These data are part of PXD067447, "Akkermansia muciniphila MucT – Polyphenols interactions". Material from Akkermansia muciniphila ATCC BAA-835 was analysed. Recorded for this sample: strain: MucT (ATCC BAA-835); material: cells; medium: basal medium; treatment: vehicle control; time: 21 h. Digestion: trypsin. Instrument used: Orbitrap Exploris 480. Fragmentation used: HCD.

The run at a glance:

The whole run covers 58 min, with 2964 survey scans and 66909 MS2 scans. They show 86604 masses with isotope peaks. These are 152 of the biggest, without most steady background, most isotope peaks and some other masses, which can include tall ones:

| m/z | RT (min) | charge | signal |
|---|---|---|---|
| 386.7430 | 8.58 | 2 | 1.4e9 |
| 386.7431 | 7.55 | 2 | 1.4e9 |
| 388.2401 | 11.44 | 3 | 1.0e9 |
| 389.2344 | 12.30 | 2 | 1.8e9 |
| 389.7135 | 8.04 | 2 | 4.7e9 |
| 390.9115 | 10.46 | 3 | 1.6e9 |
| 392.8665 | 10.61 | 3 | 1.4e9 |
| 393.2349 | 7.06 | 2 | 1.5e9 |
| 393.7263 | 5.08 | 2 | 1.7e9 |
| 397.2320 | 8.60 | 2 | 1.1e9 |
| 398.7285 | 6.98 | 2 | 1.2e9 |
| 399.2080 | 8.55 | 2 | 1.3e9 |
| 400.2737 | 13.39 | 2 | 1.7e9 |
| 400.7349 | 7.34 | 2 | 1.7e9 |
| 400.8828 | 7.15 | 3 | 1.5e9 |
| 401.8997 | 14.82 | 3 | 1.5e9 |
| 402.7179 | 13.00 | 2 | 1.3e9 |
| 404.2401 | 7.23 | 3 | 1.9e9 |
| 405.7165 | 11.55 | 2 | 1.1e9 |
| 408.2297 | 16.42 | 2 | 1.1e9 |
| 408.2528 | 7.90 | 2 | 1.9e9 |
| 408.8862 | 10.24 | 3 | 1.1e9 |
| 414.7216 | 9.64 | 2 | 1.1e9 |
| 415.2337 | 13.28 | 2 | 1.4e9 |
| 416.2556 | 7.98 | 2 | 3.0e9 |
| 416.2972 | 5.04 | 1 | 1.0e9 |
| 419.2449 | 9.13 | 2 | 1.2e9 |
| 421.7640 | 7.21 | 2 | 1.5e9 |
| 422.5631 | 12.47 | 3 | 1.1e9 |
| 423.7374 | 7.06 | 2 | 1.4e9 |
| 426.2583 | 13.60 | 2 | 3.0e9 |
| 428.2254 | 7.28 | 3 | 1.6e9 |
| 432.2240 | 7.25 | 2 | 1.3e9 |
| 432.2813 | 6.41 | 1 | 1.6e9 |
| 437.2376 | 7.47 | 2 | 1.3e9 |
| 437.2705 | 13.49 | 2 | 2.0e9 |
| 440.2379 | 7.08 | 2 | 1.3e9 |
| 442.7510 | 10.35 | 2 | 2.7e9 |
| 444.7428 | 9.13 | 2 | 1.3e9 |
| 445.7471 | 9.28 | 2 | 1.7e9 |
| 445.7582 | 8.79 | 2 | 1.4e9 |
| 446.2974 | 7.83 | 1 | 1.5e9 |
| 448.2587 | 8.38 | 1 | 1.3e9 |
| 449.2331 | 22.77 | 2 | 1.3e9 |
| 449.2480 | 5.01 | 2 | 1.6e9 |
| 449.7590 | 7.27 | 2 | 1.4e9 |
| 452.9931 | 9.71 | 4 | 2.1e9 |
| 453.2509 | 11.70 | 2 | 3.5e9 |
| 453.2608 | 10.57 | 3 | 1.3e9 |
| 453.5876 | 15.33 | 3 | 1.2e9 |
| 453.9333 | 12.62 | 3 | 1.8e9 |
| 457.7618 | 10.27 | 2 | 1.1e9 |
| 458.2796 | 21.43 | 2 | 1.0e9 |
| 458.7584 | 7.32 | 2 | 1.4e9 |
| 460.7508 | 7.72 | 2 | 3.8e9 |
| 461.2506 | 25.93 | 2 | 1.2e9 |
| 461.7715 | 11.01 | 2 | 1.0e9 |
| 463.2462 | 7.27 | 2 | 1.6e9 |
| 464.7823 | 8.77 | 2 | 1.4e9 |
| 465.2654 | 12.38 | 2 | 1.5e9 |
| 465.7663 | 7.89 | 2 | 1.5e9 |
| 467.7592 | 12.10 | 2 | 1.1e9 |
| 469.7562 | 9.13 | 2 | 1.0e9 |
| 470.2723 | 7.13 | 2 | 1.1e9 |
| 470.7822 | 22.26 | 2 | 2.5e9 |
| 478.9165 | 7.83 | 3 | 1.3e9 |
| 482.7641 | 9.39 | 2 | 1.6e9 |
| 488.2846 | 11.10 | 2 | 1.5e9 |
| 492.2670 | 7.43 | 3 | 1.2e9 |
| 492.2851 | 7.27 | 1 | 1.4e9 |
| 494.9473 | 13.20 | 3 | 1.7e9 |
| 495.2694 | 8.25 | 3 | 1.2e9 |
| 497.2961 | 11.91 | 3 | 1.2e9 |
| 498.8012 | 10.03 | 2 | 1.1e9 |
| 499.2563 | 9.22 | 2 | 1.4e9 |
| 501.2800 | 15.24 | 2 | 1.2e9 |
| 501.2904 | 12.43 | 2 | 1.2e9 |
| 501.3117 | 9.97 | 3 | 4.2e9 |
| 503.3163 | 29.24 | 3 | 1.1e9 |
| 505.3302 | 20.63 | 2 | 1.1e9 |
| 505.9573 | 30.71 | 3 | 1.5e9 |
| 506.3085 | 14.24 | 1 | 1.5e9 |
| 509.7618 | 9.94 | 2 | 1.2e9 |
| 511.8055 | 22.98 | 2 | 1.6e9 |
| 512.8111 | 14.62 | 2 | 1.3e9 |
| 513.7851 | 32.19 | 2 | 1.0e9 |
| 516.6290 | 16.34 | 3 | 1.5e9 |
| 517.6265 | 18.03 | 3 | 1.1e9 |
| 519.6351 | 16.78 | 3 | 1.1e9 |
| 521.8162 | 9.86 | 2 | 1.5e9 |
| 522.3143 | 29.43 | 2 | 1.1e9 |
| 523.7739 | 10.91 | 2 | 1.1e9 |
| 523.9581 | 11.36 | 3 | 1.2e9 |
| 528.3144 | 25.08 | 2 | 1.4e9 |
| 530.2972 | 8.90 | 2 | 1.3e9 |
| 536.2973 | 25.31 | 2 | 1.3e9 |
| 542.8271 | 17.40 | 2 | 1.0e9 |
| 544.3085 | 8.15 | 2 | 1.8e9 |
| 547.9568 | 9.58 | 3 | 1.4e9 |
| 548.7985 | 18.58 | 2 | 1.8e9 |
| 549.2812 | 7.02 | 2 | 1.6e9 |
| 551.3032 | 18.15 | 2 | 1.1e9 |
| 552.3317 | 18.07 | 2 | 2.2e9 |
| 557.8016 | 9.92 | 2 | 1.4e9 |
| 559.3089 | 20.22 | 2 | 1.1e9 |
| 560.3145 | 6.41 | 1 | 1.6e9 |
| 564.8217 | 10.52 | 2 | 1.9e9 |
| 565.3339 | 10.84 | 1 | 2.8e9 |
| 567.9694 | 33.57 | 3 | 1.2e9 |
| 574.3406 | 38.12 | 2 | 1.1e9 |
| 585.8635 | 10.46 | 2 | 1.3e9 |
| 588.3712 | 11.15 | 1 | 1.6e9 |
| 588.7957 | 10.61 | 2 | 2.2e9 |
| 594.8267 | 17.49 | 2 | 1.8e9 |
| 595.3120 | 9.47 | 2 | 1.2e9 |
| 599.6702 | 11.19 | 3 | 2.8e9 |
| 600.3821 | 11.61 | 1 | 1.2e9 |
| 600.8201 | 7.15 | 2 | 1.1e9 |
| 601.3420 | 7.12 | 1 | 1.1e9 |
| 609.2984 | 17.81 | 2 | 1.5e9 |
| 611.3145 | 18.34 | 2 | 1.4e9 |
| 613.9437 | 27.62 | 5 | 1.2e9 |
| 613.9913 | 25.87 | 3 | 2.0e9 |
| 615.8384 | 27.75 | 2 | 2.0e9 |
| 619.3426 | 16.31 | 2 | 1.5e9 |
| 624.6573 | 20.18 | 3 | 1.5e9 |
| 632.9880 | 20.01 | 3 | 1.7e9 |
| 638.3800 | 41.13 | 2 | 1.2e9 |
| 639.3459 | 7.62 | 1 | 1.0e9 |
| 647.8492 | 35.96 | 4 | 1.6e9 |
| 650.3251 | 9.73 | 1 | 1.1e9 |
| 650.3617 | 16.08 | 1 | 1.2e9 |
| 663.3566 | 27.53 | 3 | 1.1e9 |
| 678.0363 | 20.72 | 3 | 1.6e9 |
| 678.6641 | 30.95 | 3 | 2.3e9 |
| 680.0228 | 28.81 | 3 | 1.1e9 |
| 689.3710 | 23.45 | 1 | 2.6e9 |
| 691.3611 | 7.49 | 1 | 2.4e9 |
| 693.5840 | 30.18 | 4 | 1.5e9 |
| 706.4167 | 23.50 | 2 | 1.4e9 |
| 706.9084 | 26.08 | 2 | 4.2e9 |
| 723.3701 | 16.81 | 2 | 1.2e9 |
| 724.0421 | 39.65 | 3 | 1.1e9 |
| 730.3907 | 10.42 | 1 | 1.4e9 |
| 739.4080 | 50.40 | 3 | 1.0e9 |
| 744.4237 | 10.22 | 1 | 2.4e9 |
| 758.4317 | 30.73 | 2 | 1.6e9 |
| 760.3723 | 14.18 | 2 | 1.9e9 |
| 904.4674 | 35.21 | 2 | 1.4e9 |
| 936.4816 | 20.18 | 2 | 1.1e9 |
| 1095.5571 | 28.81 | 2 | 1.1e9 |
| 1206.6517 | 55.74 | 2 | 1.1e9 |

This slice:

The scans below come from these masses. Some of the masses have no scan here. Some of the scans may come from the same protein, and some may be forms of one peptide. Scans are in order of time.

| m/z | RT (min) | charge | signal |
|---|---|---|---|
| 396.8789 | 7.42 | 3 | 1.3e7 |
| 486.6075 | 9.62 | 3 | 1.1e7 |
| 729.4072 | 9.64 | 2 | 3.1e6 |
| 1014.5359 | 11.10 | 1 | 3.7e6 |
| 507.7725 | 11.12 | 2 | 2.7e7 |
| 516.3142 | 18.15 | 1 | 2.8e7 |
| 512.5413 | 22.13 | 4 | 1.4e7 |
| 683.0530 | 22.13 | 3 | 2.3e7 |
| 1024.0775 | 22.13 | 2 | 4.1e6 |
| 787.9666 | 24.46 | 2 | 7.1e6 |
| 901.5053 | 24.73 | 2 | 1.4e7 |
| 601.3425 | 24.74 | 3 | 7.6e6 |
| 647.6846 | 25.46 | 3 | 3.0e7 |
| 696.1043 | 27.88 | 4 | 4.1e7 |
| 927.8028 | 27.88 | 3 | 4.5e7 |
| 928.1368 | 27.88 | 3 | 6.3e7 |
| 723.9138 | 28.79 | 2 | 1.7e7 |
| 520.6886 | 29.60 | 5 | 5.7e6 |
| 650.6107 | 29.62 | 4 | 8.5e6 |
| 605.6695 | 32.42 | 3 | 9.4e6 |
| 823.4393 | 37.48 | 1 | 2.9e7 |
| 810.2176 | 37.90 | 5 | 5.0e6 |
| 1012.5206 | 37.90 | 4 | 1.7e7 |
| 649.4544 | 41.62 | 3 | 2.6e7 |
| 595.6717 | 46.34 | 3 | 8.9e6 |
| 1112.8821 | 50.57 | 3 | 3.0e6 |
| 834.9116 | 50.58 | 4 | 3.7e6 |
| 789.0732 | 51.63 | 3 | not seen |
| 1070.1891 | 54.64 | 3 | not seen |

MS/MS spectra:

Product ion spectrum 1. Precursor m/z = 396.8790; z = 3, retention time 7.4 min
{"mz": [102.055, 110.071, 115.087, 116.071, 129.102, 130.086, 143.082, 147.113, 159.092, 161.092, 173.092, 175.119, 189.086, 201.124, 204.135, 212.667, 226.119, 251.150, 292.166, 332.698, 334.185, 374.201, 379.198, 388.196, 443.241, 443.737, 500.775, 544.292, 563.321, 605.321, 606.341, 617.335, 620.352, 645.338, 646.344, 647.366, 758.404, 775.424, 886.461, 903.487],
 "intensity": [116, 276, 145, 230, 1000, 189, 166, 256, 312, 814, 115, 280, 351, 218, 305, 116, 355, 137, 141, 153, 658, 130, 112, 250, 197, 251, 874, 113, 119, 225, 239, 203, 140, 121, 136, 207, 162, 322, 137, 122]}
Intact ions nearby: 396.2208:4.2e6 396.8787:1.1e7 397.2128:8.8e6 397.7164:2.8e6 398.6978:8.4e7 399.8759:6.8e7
Peak assignments: 147.113 -> y1, 204.135 -> y2, 647.366 -> y6, 775.424 -> y7, 903.487 -> y8, 500.775 -> y9(2+), 334.185 -> y9(3+), 544.292 -> y10(2+), 189.086 -> b2, 129.102 -> y1-18, 130.086 -> y1-17, 758.404 -> y7-17, 886.461 -> y8-17, 443.241 -> y8-18(2+), 443.737 -> y8-17(2+), 161.092 -> a2, 226.119 -> internal PQ
Candidate: TSPQQSDKIGK
Confidence: 99%
From: site-specific DNA-methyltransferase (cytosine-N(4)-specific) (Amuc_0325, B2UMV9)

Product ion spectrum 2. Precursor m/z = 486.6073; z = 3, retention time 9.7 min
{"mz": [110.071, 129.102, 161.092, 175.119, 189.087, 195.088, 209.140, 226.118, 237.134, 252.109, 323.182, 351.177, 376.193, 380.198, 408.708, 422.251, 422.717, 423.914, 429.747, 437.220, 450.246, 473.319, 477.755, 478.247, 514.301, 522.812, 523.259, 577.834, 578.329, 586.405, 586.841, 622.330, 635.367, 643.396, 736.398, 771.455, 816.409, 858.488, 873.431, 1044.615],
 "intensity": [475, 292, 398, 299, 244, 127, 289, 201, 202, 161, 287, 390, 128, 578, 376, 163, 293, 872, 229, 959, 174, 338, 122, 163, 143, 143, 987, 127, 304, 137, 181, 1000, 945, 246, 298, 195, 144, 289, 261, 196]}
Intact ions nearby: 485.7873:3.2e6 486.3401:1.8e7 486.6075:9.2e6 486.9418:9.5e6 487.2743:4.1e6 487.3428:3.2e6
Against scan 1, this peptide measures about 269.18 Da heavier. The peaks in common include scan 1's b2. Shifted by that mass, divided by the ion's charge: scan 1's y2 to 473.319 (y4 here), y7 to 1044.615 (y9 here), y9(2+) to 635.367 (y11(2+) here), y9(3+) to 423.914 (y11(3+) here).
Peak assignments: 175.119 -> y1, 473.319 -> y4, 586.405 -> y5, 1044.615 -> y9, 522.812 -> y9(2+), 586.841 -> y10(2+), 635.367 -> y11(2+), 423.914 -> y11(3+), 189.087 -> b2, 514.301 -> y9-17(2+), 577.834 -> y10-18(2+), 578.329 -> y10-17(2+), 161.092 -> a2
Candidate: TSPQQSDKIGKLR
Confidence: 99%
From: site-specific DNA-methyltransferase (cytosine-N(4)-specific) (Amuc_0325, B2UMV9)
Likely also present: VGGHVFNSR, charge 2, m/z 486.75; its peaks: 351.177 -> b4, 376.193 -> y3, 450.246 -> b5, 523.259 -> y4, 622.330 -> y5, 816.409 -> y7, 873.431 -> y8

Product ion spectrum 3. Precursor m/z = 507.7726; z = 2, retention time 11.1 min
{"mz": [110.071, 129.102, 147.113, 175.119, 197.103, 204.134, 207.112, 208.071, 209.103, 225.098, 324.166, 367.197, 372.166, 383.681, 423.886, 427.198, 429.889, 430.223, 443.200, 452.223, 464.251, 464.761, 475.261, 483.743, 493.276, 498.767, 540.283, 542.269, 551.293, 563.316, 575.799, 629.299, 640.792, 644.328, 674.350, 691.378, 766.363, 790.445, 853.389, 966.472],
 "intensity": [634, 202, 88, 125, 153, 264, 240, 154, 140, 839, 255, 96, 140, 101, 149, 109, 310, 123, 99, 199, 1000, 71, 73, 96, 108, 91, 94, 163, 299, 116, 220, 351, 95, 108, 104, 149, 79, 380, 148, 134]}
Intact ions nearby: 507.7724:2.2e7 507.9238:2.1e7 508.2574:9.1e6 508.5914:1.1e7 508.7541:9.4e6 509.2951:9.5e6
Peak assignments: 147.113 -> y1, 204.134 -> y2, 367.197 -> y3, 464.251 -> y4, 563.316 -> y5, 691.378 -> y6, 790.445 -> y7, 225.098 -> b2, 324.166 -> b3, 452.223 -> b4, 551.293 -> b5, 129.102 -> y1-18, 674.350 -> y6-17, 197.103 -> a2, 498.767 -> parent-18(2+), 110.071 -> Imm-H
Candidate: SHVQVPYGK
Confidence: 99%
From: site-specific DNA-methyltransferase (cytosine-N(4)-specific) (Amuc_0325, B2UMV9)
Likely also present: SFHAILSHSTHER, charge 3, m/z 507.92; its peaks: 175.119 -> y1, 372.166 -> b3, 443.200 -> b4, 542.269 -> y4, 629.299 -> y5, 766.363 -> y6, 853.389 -> y7, 966.472 -> y8

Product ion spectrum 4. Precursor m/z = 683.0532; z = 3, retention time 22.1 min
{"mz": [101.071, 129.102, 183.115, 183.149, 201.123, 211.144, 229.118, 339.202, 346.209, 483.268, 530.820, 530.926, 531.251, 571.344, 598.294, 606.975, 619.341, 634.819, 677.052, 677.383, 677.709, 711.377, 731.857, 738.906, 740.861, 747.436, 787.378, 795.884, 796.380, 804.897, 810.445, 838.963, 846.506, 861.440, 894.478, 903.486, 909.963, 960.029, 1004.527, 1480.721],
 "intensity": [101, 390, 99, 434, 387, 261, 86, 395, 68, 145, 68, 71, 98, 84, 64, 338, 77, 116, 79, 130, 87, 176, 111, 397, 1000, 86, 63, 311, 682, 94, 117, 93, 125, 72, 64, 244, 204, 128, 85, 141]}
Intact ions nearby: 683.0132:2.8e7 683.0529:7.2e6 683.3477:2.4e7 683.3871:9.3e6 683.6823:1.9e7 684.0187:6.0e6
Peak assignments: 619.341 -> y5, 747.436 -> y6, 846.506 -> y7, 530.820 -> y9(2+), 738.906 -> y13(2+), 838.963 -> y15(2+), 903.486 -> y16(2+), 960.029 -> y17(2+), 571.344 -> b5, 129.102 -> y1-18, 894.478 -> y16-18(2+), 677.052 -> parent-18(3+), 677.383 -> parent-17(3+), 101.071 -> Imm-Q
Candidate: KIESLPFGDTIVKKEQSK
Confidence: 90%
From: site-specific DNA-methyltransferase (cytosine-N(4)-specific) (Amuc_0325, B2UMV9)
Likely also present: EVPIQPDYTGHVLDHAGAK, charge 3, m/z 683.02; its peaks: 229.118 -> b2, 346.209 -> y4, 483.268 -> y5, 598.294 -> y6, 711.377 -> y7, 810.445 -> y8, 1004.527 -> y10, 1480.721 -> y14

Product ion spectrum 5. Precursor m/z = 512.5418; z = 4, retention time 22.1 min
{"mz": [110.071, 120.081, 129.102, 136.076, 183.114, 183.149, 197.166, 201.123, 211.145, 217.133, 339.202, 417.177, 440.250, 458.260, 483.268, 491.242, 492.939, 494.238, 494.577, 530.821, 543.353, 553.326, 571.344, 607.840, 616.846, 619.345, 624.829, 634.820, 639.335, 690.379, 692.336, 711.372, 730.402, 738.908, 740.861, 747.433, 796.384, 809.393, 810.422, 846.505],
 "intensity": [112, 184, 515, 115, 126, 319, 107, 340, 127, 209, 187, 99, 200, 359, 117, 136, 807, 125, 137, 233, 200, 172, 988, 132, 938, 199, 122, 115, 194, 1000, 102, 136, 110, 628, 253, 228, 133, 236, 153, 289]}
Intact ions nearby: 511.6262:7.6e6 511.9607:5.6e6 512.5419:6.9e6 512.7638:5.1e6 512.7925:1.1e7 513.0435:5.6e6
The same neutral mass as scan 4, in a different charge state and at about the same time. Recurring here: that scan's b5, y5, y6, y7, y9(2+) and y13(2+).
Peak assignments: 491.242 -> y4, 619.345 -> y5, 747.433 -> y6, 846.505 -> y7, 530.821 -> y9(2+), 616.846 -> y11(2+), 690.379 -> y12(2+), 738.908 -> y13(2+), 492.939 -> y13(3+), 458.260 -> b4, 571.344 -> b5, 129.102 -> y1-18, 730.402 -> y6-17, 607.840 -> y11-18(2+), 440.250 -> b4-18, 543.353 -> a5, 183.114 -> internal SL-18, 183.149 -> internal LP-28, 201.123 -> internal SL, 211.145 -> internal LP, 417.177 -> internal PFGD, 120.081 -> Imm-F
Candidate: KIESLPFGDTIVKKEQSK
Confidence: 99%
From: site-specific DNA-methyltransferase (cytosine-N(4)-specific) (Amuc_0325, B2UMV9)

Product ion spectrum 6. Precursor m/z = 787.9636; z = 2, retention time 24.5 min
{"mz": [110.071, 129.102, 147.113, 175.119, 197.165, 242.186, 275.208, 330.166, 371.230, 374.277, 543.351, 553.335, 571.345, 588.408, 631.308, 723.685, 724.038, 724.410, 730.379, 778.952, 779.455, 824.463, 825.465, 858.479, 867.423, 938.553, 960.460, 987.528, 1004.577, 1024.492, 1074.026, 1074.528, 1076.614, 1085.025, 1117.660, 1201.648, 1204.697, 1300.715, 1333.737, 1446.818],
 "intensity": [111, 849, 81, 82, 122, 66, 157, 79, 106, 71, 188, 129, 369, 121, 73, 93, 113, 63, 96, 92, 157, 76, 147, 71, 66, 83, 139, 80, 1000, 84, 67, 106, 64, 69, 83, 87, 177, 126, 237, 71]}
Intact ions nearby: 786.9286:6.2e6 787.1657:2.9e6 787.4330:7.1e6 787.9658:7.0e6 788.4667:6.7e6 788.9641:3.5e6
Relative to scan 4, this peptide measures about 472.23 Da lighter. Shared peaks include scan 4's b5. Moved by the same mass: that scan's y5 to 147.113 (y1 here), y6 to 275.208 (y2 here), y7 to 374.277 (y3 here).
Peak assignments: 147.113 -> y1, 275.208 -> y2, 374.277 -> y3, 588.408 -> y5, 1004.577 -> y9, 1117.660 -> y10, 1204.697 -> y11, 1333.737 -> y12, 1446.818 -> y13, 242.186 -> b2, 371.230 -> b3, 571.345 -> b5, 1201.648 -> b11, 1300.715 -> b12, 129.102 -> y1-18, 553.335 -> b5-18, 543.351 -> a5, 778.952 -> parent-18(2+), 779.455 -> parent-17(2+), 330.166 -> internal IES, 631.308 -> internal PFGDTI
Candidate: KIESLPFGDTIVKK
Confidence: 99%
From: site-specific DNA-methyltransferase (cytosine-N(4)-specific) (Amuc_0325, B2UMV9)

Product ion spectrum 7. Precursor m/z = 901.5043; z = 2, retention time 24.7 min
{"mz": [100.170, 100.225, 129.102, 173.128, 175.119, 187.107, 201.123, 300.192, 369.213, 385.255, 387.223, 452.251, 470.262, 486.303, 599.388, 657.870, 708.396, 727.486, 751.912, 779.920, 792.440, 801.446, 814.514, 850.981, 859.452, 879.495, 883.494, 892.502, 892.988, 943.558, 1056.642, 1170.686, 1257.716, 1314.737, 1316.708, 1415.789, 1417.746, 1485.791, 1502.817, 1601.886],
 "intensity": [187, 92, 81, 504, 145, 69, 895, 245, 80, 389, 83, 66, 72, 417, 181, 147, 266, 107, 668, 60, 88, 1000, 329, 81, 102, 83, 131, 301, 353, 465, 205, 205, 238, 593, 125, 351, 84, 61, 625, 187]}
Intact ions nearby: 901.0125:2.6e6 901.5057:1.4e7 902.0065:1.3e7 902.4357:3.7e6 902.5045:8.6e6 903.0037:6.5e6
Peak assignments: 175.119 -> y1, 385.255 -> y3, 486.303 -> y4, 599.388 -> y5, 727.486 -> y6, 814.514 -> y7, 943.558 -> y8, 1056.642 -> y9, 1170.686 -> y10, 1257.716 -> y11, 1314.737 -> y12, 657.870 -> y12(2+), 1415.789 -> y13, 708.396 -> y13(2+), 1502.817 -> y14, 751.912 -> y14(2+), 1601.886 -> y15, 801.446 -> y15(2+), 850.981 -> y16(2+), 201.123 -> b2, 300.192 -> b3, 387.223 -> b4, 859.452 -> b9, 1316.708 -> b13, 1417.746 -> b14, 1485.791 -> y14-17, 792.440 -> y15-18(2+), 369.213 -> b4-18, 470.262 -> b5-18, 173.128 -> a2, 892.502 -> parent-18(2+), 892.988 -> parent-17(2+), 187.107 -> internal VS
Candidate: TVVSTGSNIESKITPLR
Confidence: 99%
From: Redoxin domain protein (Amuc_2173, B2UPV2)

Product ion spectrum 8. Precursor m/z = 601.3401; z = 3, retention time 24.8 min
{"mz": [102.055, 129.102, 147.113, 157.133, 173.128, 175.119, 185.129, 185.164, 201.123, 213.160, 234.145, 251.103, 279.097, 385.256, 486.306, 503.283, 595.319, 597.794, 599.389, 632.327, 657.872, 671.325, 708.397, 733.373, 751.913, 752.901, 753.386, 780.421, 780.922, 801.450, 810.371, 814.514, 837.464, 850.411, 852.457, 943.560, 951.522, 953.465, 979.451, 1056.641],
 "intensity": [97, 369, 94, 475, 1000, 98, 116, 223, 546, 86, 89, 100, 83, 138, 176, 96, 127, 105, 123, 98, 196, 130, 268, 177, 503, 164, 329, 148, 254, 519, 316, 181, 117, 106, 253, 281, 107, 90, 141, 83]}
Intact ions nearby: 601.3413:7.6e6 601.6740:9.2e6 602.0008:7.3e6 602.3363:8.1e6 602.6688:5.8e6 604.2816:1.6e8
Same neutral mass as scan 7, in a different charge state and at about the same time. Shared peaks include scan 7's y5, y7, y8, y9, y12(2+), y13(2+), y14(2+) and y15(2+).
Peak assignments: 175.119 -> y1, 385.256 -> y3, 486.306 -> y4, 599.389 -> y5, 814.514 -> y7, 943.560 -> y8, 1056.641 -> y9, 657.872 -> y12(2+), 708.397 -> y13(2+), 751.913 -> y14(2+), 801.450 -> y15(2+), 201.123 -> b2, 632.327 -> b7, 173.128 -> a2, 102.055 -> Imm-E
Candidate: TVVSTGSNIESKITPLR
Confidence: 99%
From: Redoxin domain protein (Amuc_2173, B2UPV2)

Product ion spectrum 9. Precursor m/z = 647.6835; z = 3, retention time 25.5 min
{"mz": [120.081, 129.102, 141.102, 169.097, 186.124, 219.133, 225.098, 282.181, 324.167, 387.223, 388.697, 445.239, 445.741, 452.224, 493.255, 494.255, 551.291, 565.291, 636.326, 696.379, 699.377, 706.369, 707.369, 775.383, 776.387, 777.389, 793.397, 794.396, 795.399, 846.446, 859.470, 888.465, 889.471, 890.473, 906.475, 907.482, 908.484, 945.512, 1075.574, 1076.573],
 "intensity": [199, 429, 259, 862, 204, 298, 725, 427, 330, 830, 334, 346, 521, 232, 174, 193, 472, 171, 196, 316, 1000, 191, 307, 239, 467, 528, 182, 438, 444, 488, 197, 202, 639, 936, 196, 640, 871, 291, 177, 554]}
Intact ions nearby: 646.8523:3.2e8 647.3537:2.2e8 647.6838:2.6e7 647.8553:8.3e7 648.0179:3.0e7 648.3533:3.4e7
Against scan 3, this peptide measures about 926.50 Da heavier. Recurring here: that scan's b2, b3, b4 and b5.
Peak assignments: 699.377 -> y6, 846.446 -> y7, 945.512 -> y8, 225.098 -> b2, 324.167 -> b3, 452.224 -> b4, 551.291 -> b5, 793.397 -> b7-18, 282.181 -> internal PIA, 120.081 -> Imm-F
Candidate: SHVQVPYGKVFPIANER
Confidence: 90%
From: site-specific DNA-methyltransferase (cytosine-N(4)-specific) (Amuc_0325, B2UMV9)

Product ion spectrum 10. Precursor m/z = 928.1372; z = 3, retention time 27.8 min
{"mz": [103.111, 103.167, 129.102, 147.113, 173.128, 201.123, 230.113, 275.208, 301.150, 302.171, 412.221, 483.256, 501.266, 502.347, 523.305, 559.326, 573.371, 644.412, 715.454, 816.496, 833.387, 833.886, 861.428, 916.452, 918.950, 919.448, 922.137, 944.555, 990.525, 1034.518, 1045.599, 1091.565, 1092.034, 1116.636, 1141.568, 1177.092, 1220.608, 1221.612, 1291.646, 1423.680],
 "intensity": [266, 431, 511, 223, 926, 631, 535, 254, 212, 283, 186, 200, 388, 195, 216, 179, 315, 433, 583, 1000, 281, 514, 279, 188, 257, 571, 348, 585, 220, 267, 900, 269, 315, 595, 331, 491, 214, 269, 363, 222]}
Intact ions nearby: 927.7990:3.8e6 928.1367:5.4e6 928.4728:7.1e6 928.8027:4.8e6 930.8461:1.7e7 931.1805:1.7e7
Peak assignments: 147.113 -> y1, 275.208 -> y2, 573.371 -> y5, 644.412 -> y6, 715.454 -> y7, 816.496 -> y8, 944.555 -> y9, 1045.599 -> y10, 523.305 -> y10(2+), 1116.636 -> y11, 1034.518 -> y19(2+), 1092.034 -> y20(2+), 1141.568 -> y21(2+), 1177.092 -> y22(2+), 1291.646 -> y24(2+), 861.428 -> y24(3+), 201.123 -> b2, 302.171 -> b3, 501.266 -> b5, 990.525 -> b9, 1091.565 -> b10, 1220.608 -> b11, 833.886 -> b15(2+), 129.102 -> y1-18, 412.221 -> b4-18, 483.256 -> b5-18, 173.128 -> a2, 922.137 -> parent-18(3+), 230.113 -> internal TQ, 301.150 -> internal TQA, 1221.612 -> b11 13C
Candidate: SLTQAVDKFTESDN[+0.9840]EATQTAAANLKK
Confidence: 70%
Could also be: other (confidence 30%)
From: Redoxin domain protein (Amuc_2173, B2UPV2), if the peptide is right

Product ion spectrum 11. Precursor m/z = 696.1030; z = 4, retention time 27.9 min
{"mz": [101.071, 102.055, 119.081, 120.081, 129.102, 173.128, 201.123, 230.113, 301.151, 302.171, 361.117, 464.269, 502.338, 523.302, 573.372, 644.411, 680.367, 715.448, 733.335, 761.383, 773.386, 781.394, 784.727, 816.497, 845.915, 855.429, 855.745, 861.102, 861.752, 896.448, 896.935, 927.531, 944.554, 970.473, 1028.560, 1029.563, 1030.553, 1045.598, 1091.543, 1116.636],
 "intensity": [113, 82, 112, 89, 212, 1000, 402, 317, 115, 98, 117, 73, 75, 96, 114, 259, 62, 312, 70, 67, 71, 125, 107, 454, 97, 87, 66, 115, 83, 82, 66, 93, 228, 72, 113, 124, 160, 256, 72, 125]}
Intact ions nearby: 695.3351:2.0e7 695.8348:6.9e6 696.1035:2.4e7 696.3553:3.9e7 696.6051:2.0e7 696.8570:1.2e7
Peak assignments: 502.338 -> y4, 573.372 -> y5, 644.411 -> y6, 715.448 -> y7, 816.497 -> y8, 944.554 -> y9, 1045.598 -> y10, 523.302 -> y10(2+), 1116.636 -> y11, 680.367 -> y13(2+), 781.394 -> y15(2+), 845.915 -> y16(2+), 896.448 -> y17(2+), 1091.543 -> y20(2+), 784.727 -> y22(3+), 861.102 -> y24(3+), 201.123 -> b2, 302.171 -> b3, 129.102 -> y1-18, 927.531 -> y9-17, 464.269 -> y9-17(2+), 1028.560 -> y10-17, 173.128 -> a2, 230.113 -> internal TQ, 301.151 -> internal TQA, 101.071 -> Imm-Q, 102.055 -> Imm-E, 120.081 -> Imm-F, 1029.563 -> y10-17 13C
Candidate: SLTQAVDKFTESDNEATQTAAANLKK
Confidence: 99%
From: Redoxin domain protein (Amuc_2173, B2UPV2)

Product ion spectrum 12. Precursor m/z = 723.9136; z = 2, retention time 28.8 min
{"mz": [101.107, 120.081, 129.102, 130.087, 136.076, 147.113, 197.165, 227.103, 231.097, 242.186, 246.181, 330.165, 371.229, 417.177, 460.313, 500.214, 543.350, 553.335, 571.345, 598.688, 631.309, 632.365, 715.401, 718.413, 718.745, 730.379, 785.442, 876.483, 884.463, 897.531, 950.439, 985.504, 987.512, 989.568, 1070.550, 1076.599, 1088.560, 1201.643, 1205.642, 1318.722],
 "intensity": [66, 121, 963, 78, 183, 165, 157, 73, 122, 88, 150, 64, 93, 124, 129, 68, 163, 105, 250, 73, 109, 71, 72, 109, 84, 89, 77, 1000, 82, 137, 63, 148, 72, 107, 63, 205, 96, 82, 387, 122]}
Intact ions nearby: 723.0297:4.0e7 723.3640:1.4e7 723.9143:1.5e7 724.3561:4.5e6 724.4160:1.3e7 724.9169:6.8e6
Against scan 6, the neutral mass is about 128.10 Da lighter. Shared peaks include scan 6's b2, b3, b5, b11 and y1. Shifted by that mass: that scan's y3 to 246.181 (y2 here), y5 to 460.313 (y4 here), y9 to 876.483 (y8 here), y10 to 989.568 (y9 here), y11 to 1076.599 (y10 here).
Peak assignments: 147.113 -> y1, 246.181 -> y2, 460.313 -> y4, 632.365 -> y6, 876.483 -> y8, 989.568 -> y9, 1076.599 -> y10, 1205.642 -> y11, 1318.722 -> y12, 242.186 -> b2, 371.229 -> b3, 571.345 -> b5, 987.512 -> b9, 1088.560 -> b10, 1201.643 -> b11, 129.102 -> y1-18, 130.087 -> y1-17, 553.335 -> b5-18, 1070.550 -> b10-18, 101.107 -> a1, 543.350 -> a5, 715.401 -> parent-17(2+), 330.165 -> internal IES, 417.177 -> internal PFGD, 631.309 -> internal PFGDTI, 120.081 -> Imm-F
Candidate: KIESLPFGDTIVK
Confidence: 99%
From: site-specific DNA-methyltransferase (cytosine-N(4)-specific) (Amuc_0325, B2UMV9)

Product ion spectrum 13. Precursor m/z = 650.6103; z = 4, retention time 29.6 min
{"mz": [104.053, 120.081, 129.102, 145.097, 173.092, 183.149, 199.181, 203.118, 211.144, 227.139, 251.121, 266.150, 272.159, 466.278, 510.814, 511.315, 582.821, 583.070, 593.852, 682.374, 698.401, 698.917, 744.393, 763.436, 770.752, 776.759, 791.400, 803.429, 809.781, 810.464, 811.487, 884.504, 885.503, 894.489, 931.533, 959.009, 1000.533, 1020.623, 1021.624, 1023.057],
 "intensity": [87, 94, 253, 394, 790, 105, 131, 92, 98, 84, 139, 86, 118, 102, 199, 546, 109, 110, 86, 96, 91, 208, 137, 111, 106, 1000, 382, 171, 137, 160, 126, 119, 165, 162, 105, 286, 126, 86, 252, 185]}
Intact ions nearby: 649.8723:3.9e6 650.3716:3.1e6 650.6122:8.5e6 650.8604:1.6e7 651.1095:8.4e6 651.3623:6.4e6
Peak assignments: 931.533 -> y8, 593.852 -> y11(2+), 698.917 -> y13(2+), 763.436 -> y14(2+), 894.489 -> y16(2+), 959.009 -> y17(2+), 1023.057 -> y18(2+), 682.374 -> y18(3+), 776.759 -> y21(3+), 582.821 -> y21(4+), 809.781 -> y22(3+), 173.092 -> b2, 272.159 -> b3, 129.102 -> y1-18, 145.097 -> a2, 183.149 -> internal PL-28, 211.144 -> internal PL, 120.081 -> Imm-F, 583.070 -> y21(4+) 13C
Candidate: TAVPSVKEFDEPLAALKANRDLSK
Confidence: 90%
From: Redoxin domain protein (Amuc_2173, B2UPV2)

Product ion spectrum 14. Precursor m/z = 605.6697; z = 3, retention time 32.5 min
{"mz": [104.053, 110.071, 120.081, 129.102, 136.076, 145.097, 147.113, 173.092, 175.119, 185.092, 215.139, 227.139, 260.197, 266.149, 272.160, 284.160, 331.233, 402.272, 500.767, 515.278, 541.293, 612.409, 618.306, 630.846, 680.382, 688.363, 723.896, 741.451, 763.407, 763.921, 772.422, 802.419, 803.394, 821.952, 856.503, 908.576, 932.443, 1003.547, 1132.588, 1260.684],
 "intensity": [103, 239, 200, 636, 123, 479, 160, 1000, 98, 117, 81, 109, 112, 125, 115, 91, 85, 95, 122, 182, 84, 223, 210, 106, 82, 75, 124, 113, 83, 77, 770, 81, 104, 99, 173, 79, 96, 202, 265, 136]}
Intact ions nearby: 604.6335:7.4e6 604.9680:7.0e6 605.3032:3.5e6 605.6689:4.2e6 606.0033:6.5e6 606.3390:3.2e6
Compared with scan 13, the neutral mass is about 784.42 Da lighter. Shared peaks include scan 13's b2 and b3. Moved by the same mass, divided by the ion's charge: that scan's y8 to 147.113 (y1 here), y18(2+) to 630.846 (y11(2+) here).
Peak assignments: 147.113 -> y1, 260.197 -> y2, 331.233 -> y3, 402.272 -> y4, 612.409 -> y6, 741.451 -> y7, 1003.547 -> y9, 1132.588 -> y10, 1260.684 -> y11, 630.846 -> y11(2+), 680.382 -> y12(2+), 723.896 -> y13(2+), 772.422 -> y14(2+), 821.952 -> y15(2+), 173.092 -> b2, 272.160 -> b3, 129.102 -> y1-18, 145.097 -> a2, 185.092 -> internal PS, 266.149 -> internal VPS-18, 284.160 -> internal VPS, 688.363 -> internal PSVKEF, 120.081 -> Imm-F
Candidate: TAVPSVKEFDEPLAALK
Confidence: 99%
From: Redoxin domain protein (Amuc_2173, B2UPV2)

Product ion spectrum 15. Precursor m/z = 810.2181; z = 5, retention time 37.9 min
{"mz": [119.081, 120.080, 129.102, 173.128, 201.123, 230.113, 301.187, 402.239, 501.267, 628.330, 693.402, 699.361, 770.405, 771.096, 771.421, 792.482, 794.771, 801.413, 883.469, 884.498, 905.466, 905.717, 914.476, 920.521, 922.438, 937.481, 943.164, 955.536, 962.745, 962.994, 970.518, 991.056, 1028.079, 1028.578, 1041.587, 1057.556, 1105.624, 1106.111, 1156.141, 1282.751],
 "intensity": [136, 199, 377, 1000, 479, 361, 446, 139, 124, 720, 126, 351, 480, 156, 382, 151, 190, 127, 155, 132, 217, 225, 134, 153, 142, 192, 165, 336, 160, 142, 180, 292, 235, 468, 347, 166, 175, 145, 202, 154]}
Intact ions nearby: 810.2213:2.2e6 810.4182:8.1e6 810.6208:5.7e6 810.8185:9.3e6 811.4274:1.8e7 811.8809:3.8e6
Peak assignments: 301.187 -> y3, 402.239 -> y4, 628.330 -> y6, 699.361 -> y7, 770.405 -> y8, 970.518 -> y10, 1057.556 -> y11, 884.498 -> y17(2+), 955.536 -> y19(2+), 991.056 -> y20(2+), 1041.587 -> y21(2+), 1105.624 -> y22(2+), 1156.141 -> y23(2+), 771.096 -> y23(3+), 794.771 -> y24(3+), 943.164 -> y28(3+), 201.123 -> b2, 501.267 -> b5, 129.102 -> y1-18, 173.128 -> a2, 230.113 -> internal TQ, 120.080 -> Imm-F
Candidate: SLTQAVDKFTESDNEATQTAAANLKKNLSSLAAPETPGK
Confidence: 90%
From: Redoxin domain protein (Amuc_2173, B2UPV2)

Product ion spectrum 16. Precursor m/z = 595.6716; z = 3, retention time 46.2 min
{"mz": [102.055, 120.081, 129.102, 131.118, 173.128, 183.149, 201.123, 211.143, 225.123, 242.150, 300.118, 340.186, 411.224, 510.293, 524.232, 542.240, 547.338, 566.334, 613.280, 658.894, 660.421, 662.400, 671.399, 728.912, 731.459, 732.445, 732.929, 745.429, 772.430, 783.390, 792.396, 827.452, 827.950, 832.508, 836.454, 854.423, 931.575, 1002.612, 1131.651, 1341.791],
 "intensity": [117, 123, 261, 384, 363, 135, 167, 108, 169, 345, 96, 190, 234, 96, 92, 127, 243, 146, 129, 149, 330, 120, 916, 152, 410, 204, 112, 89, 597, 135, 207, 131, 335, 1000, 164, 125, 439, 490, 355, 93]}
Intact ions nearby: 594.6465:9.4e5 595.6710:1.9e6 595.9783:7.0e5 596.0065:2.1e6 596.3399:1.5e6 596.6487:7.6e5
Peak assignments: 547.338 -> y4, 660.421 -> y5, 731.459 -> y6, 832.508 -> y7, 931.575 -> y8, 1002.612 -> y9, 1131.651 -> y10, 566.334 -> y10(2+), 1341.791 -> y12, 671.399 -> y12(2+), 728.912 -> y13(2+), 772.430 -> y14(2+), 836.454 -> y15(2+), 242.150 -> b2, 783.390 -> b7, 854.423 -> b8, 129.102 -> y1-18, 662.400 -> y12-18(2+), 827.452 -> y15-18(2+), 827.950 -> y15-17(2+), 225.123 -> b2-17, 524.232 -> b5-17, 173.128 -> internal VT-28, 183.149 -> internal PL-28, 201.123 -> internal VT, 211.143 -> internal PL, 300.118 -> internal SDP, 340.186 -> internal PLE, 411.224 -> internal PLEA, 510.293 -> internal PLEAV, 102.055 -> Imm-E
Candidate: IQSDPLEAVTAIMRLK
Confidence: 99%
From: Redoxin domain protein (Amuc_2173, B2UPV2)

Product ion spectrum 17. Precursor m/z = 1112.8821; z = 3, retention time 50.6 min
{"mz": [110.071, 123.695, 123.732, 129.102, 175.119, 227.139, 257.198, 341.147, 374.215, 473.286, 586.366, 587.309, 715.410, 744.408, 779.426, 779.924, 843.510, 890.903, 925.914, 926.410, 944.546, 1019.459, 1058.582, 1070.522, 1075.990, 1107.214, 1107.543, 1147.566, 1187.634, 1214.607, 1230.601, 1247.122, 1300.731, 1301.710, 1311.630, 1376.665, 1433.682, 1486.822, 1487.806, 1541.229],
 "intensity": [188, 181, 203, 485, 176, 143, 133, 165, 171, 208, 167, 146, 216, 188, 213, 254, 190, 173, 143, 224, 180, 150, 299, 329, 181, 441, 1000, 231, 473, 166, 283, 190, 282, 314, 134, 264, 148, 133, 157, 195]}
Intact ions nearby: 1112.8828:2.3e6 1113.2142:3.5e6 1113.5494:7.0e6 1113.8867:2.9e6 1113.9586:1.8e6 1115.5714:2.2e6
Peak assignments: 175.119 -> y1, 374.215 -> y3, 473.286 -> y4, 586.366 -> y5, 715.410 -> y6, 843.510 -> y7, 944.546 -> y8, 1058.582 -> y9, 1187.634 -> y10, 1300.731 -> y11, 1486.822 -> y12, 779.426 -> y13(2+), 257.198 -> b2, 129.102 -> b2(2+), 587.309 -> b5, 1214.607 -> b11, 925.914 -> b17(2+), 1311.630 -> b23(2+), 1107.214 -> parent-17(3+), 779.924 -> y13(2+) 13C, 926.410 -> b17(2+) 13C, 1107.543 -> parent-17(3+) 13C
Candidate: KKTNDEEAQAVCEAFDAWLENTKEIVQAR
Confidence: 99%
From: Redoxin domain protein (Amuc_2173, B2UPV2)

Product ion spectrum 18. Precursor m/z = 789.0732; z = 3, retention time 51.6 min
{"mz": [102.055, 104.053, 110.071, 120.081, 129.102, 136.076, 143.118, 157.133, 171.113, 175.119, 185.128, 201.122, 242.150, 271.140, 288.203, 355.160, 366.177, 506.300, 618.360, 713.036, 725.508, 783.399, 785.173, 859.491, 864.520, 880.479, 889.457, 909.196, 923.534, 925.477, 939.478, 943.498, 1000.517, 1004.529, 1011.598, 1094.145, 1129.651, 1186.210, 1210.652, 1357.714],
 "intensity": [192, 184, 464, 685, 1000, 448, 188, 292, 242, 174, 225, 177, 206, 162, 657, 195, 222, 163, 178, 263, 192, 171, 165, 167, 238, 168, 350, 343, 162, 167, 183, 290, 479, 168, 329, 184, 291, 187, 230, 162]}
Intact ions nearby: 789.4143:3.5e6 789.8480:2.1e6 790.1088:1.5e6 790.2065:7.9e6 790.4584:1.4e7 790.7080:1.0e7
Peak assignments: 175.119 -> y1, 288.203 -> y2, 943.498 -> y15(2+), 1000.517 -> y16(2+), 713.036 -> y17(3+), 366.177 -> b3, 201.122 -> a2, 783.399 -> parent-17(3+), 102.055 -> Imm-E, 110.071 -> Imm-H, 120.081 -> Imm-F
Candidate: DIHNFFLDRLNSIFTEDIR
Confidence: 60%
Could also be: other (confidence 40%)
From: site-specific DNA-methyltransferase (cytosine-N(4)-specific) (Amuc_0325, B2UMV9), if the peptide is right

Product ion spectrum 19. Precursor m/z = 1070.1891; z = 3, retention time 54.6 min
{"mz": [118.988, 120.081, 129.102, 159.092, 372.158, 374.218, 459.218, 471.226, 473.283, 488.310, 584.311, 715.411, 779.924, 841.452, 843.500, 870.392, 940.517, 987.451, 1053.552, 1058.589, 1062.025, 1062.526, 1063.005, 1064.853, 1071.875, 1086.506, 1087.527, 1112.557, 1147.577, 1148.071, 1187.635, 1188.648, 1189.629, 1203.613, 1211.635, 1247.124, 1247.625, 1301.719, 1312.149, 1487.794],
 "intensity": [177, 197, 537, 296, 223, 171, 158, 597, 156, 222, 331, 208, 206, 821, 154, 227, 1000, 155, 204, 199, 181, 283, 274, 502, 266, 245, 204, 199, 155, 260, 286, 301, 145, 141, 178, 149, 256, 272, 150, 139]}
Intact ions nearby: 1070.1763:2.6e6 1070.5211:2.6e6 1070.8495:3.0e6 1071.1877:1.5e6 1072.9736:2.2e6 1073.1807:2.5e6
Against scan 17, the neutral mass is about 128.08 Da lighter. The peaks in common include scan 17's y3, y4, y6, y7, y9 and y10. Moved by the same mass: scan 17's b5 to 459.218 (b4 here), b11 to 1086.506 (b10 here).
Peak assignments: 374.218 -> y3, 473.283 -> y4, 715.411 -> y6, 843.500 -> y7, 1058.589 -> y9, 1187.635 -> y10, 1062.025 -> y18(2+), 459.218 -> b4, 987.451 -> b9, 1086.506 -> b10, 120.081 -> Imm-F, 159.092 -> Imm-W, 1062.526 -> y18(2+) 13C, 1188.648 -> y10 13C
Candidate: KTNDEEAQAVCEAFDAWLENTKEIVQAR
Confidence: 90%
From: Redoxin domain protein (Amuc_2173, B2UPV2)

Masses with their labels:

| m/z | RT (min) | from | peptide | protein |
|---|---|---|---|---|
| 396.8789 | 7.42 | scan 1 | TSPQQSDKIGK | site-specific DNA-methyltransferase (cytosine-N(4)-specific) (B2UMV9) |
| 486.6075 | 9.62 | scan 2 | TSPQQSDKIGKLR | site-specific DNA-methyltransferase (cytosine-N(4)-specific) (B2UMV9) |
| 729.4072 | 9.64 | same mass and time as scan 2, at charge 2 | TSPQQSDKIGKLR | site-specific DNA-methyltransferase (cytosine-N(4)-specific) (B2UMV9) |
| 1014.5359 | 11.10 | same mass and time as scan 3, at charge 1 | SHVQVPYGK | site-specific DNA-methyltransferase (cytosine-N(4)-specific) (B2UMV9) |
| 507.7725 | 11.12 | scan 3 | SHVQVPYGK | site-specific DNA-methyltransferase (cytosine-N(4)-specific) (B2UMV9) |
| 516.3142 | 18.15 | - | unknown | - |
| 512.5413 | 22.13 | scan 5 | KIESLPFGDTIVKKEQSK | site-specific DNA-methyltransferase (cytosine-N(4)-specific) (B2UMV9) |
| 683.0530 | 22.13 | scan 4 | KIESLPFGDTIVKKEQSK | site-specific DNA-methyltransferase (cytosine-N(4)-specific) (B2UMV9) |
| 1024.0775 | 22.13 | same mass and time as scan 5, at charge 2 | KIESLPFGDTIVKKEQSK | site-specific DNA-methyltransferase (cytosine-N(4)-specific) (B2UMV9) |
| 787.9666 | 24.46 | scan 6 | KIESLPFGDTIVKK | site-specific DNA-methyltransferase (cytosine-N(4)-specific) (B2UMV9) |
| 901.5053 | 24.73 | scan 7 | TVVSTGSNIESKITPLR | Redoxin domain protein (B2UPV2) |
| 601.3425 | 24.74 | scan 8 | TVVSTGSNIESKITPLR | Redoxin domain protein (B2UPV2) |
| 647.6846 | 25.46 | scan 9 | SHVQVPYGKVFPIANER | site-specific DNA-methyltransferase (cytosine-N(4)-specific) (B2UMV9) |
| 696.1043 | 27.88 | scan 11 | SLTQAVDKFTESDNEATQTAAANLKK | Redoxin domain protein (B2UPV2) |
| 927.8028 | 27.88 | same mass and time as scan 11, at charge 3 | SLTQAVDKFTESDNEATQTAAANLKK | Redoxin domain protein (B2UPV2) |
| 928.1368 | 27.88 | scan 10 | SLTQAVDKFTESDN[+0.9840]EATQTAAANLKK (uncertain) | Redoxin domain protein (B2UPV2), if the peptide is right |
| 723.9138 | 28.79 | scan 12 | KIESLPFGDTIVK | site-specific DNA-methyltransferase (cytosine-N(4)-specific) (B2UMV9) |
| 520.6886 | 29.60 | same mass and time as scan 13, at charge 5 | TAVPSVKEFDEPLAALKANRDLSK | Redoxin domain protein (B2UPV2) |
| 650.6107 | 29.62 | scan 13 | TAVPSVKEFDEPLAALKANRDLSK | Redoxin domain protein (B2UPV2) |
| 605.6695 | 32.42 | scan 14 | TAVPSVKEFDEPLAALK | Redoxin domain protein (B2UPV2) |
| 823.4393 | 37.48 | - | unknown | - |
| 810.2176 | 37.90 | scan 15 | SLTQAVDKFTESDNEATQTAAANLKKNLSSLAAPETPGK | Redoxin domain protein (B2UPV2) |
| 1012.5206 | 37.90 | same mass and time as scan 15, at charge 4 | SLTQAVDKFTESDNEATQTAAANLKKNLSSLAAPETPGK | Redoxin domain protein (B2UPV2) |
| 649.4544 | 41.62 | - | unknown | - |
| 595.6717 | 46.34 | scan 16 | IQSDPLEAVTAIMRLK | Redoxin domain protein (B2UPV2) |
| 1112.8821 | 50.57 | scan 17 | KKTNDEEAQAVCEAFDAWLENTKEIVQAR | Redoxin domain protein (B2UPV2) |
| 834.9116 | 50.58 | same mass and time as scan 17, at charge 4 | KKTNDEEAQAVCEAFDAWLENTKEIVQAR | Redoxin domain protein (B2UPV2) |
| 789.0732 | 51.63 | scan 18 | DIHNFFLDRLNSIFTEDIR (uncertain) | site-specific DNA-methyltransferase (cytosine-N(4)-specific) (B2UMV9), if the peptide is right |
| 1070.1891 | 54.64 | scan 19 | KTNDEEAQAVCEAFDAWLENTKEIVQAR | Redoxin domain protein (B2UPV2) |

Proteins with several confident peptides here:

- Scans 1, 2, 3, 4, 5, 6, 9 and 12: 7 peptides of site-specific DNA-methyltransferase (cytosine-N(4)-specific) (Amuc_0325, B2UMV9). These scans cover residues 124-141, 304-320 and 410-422 of its 431 residues. Scan 18 may belong here too.
- Scans 7, 8, 11, 13, 14, 15, 16, 17 and 19: 8 peptides of Redoxin domain protein (Amuc_2173, B2UPV2). These scans cover residues 185-270 and 298-336 of its 336 residues. Scan 10 may belong here too.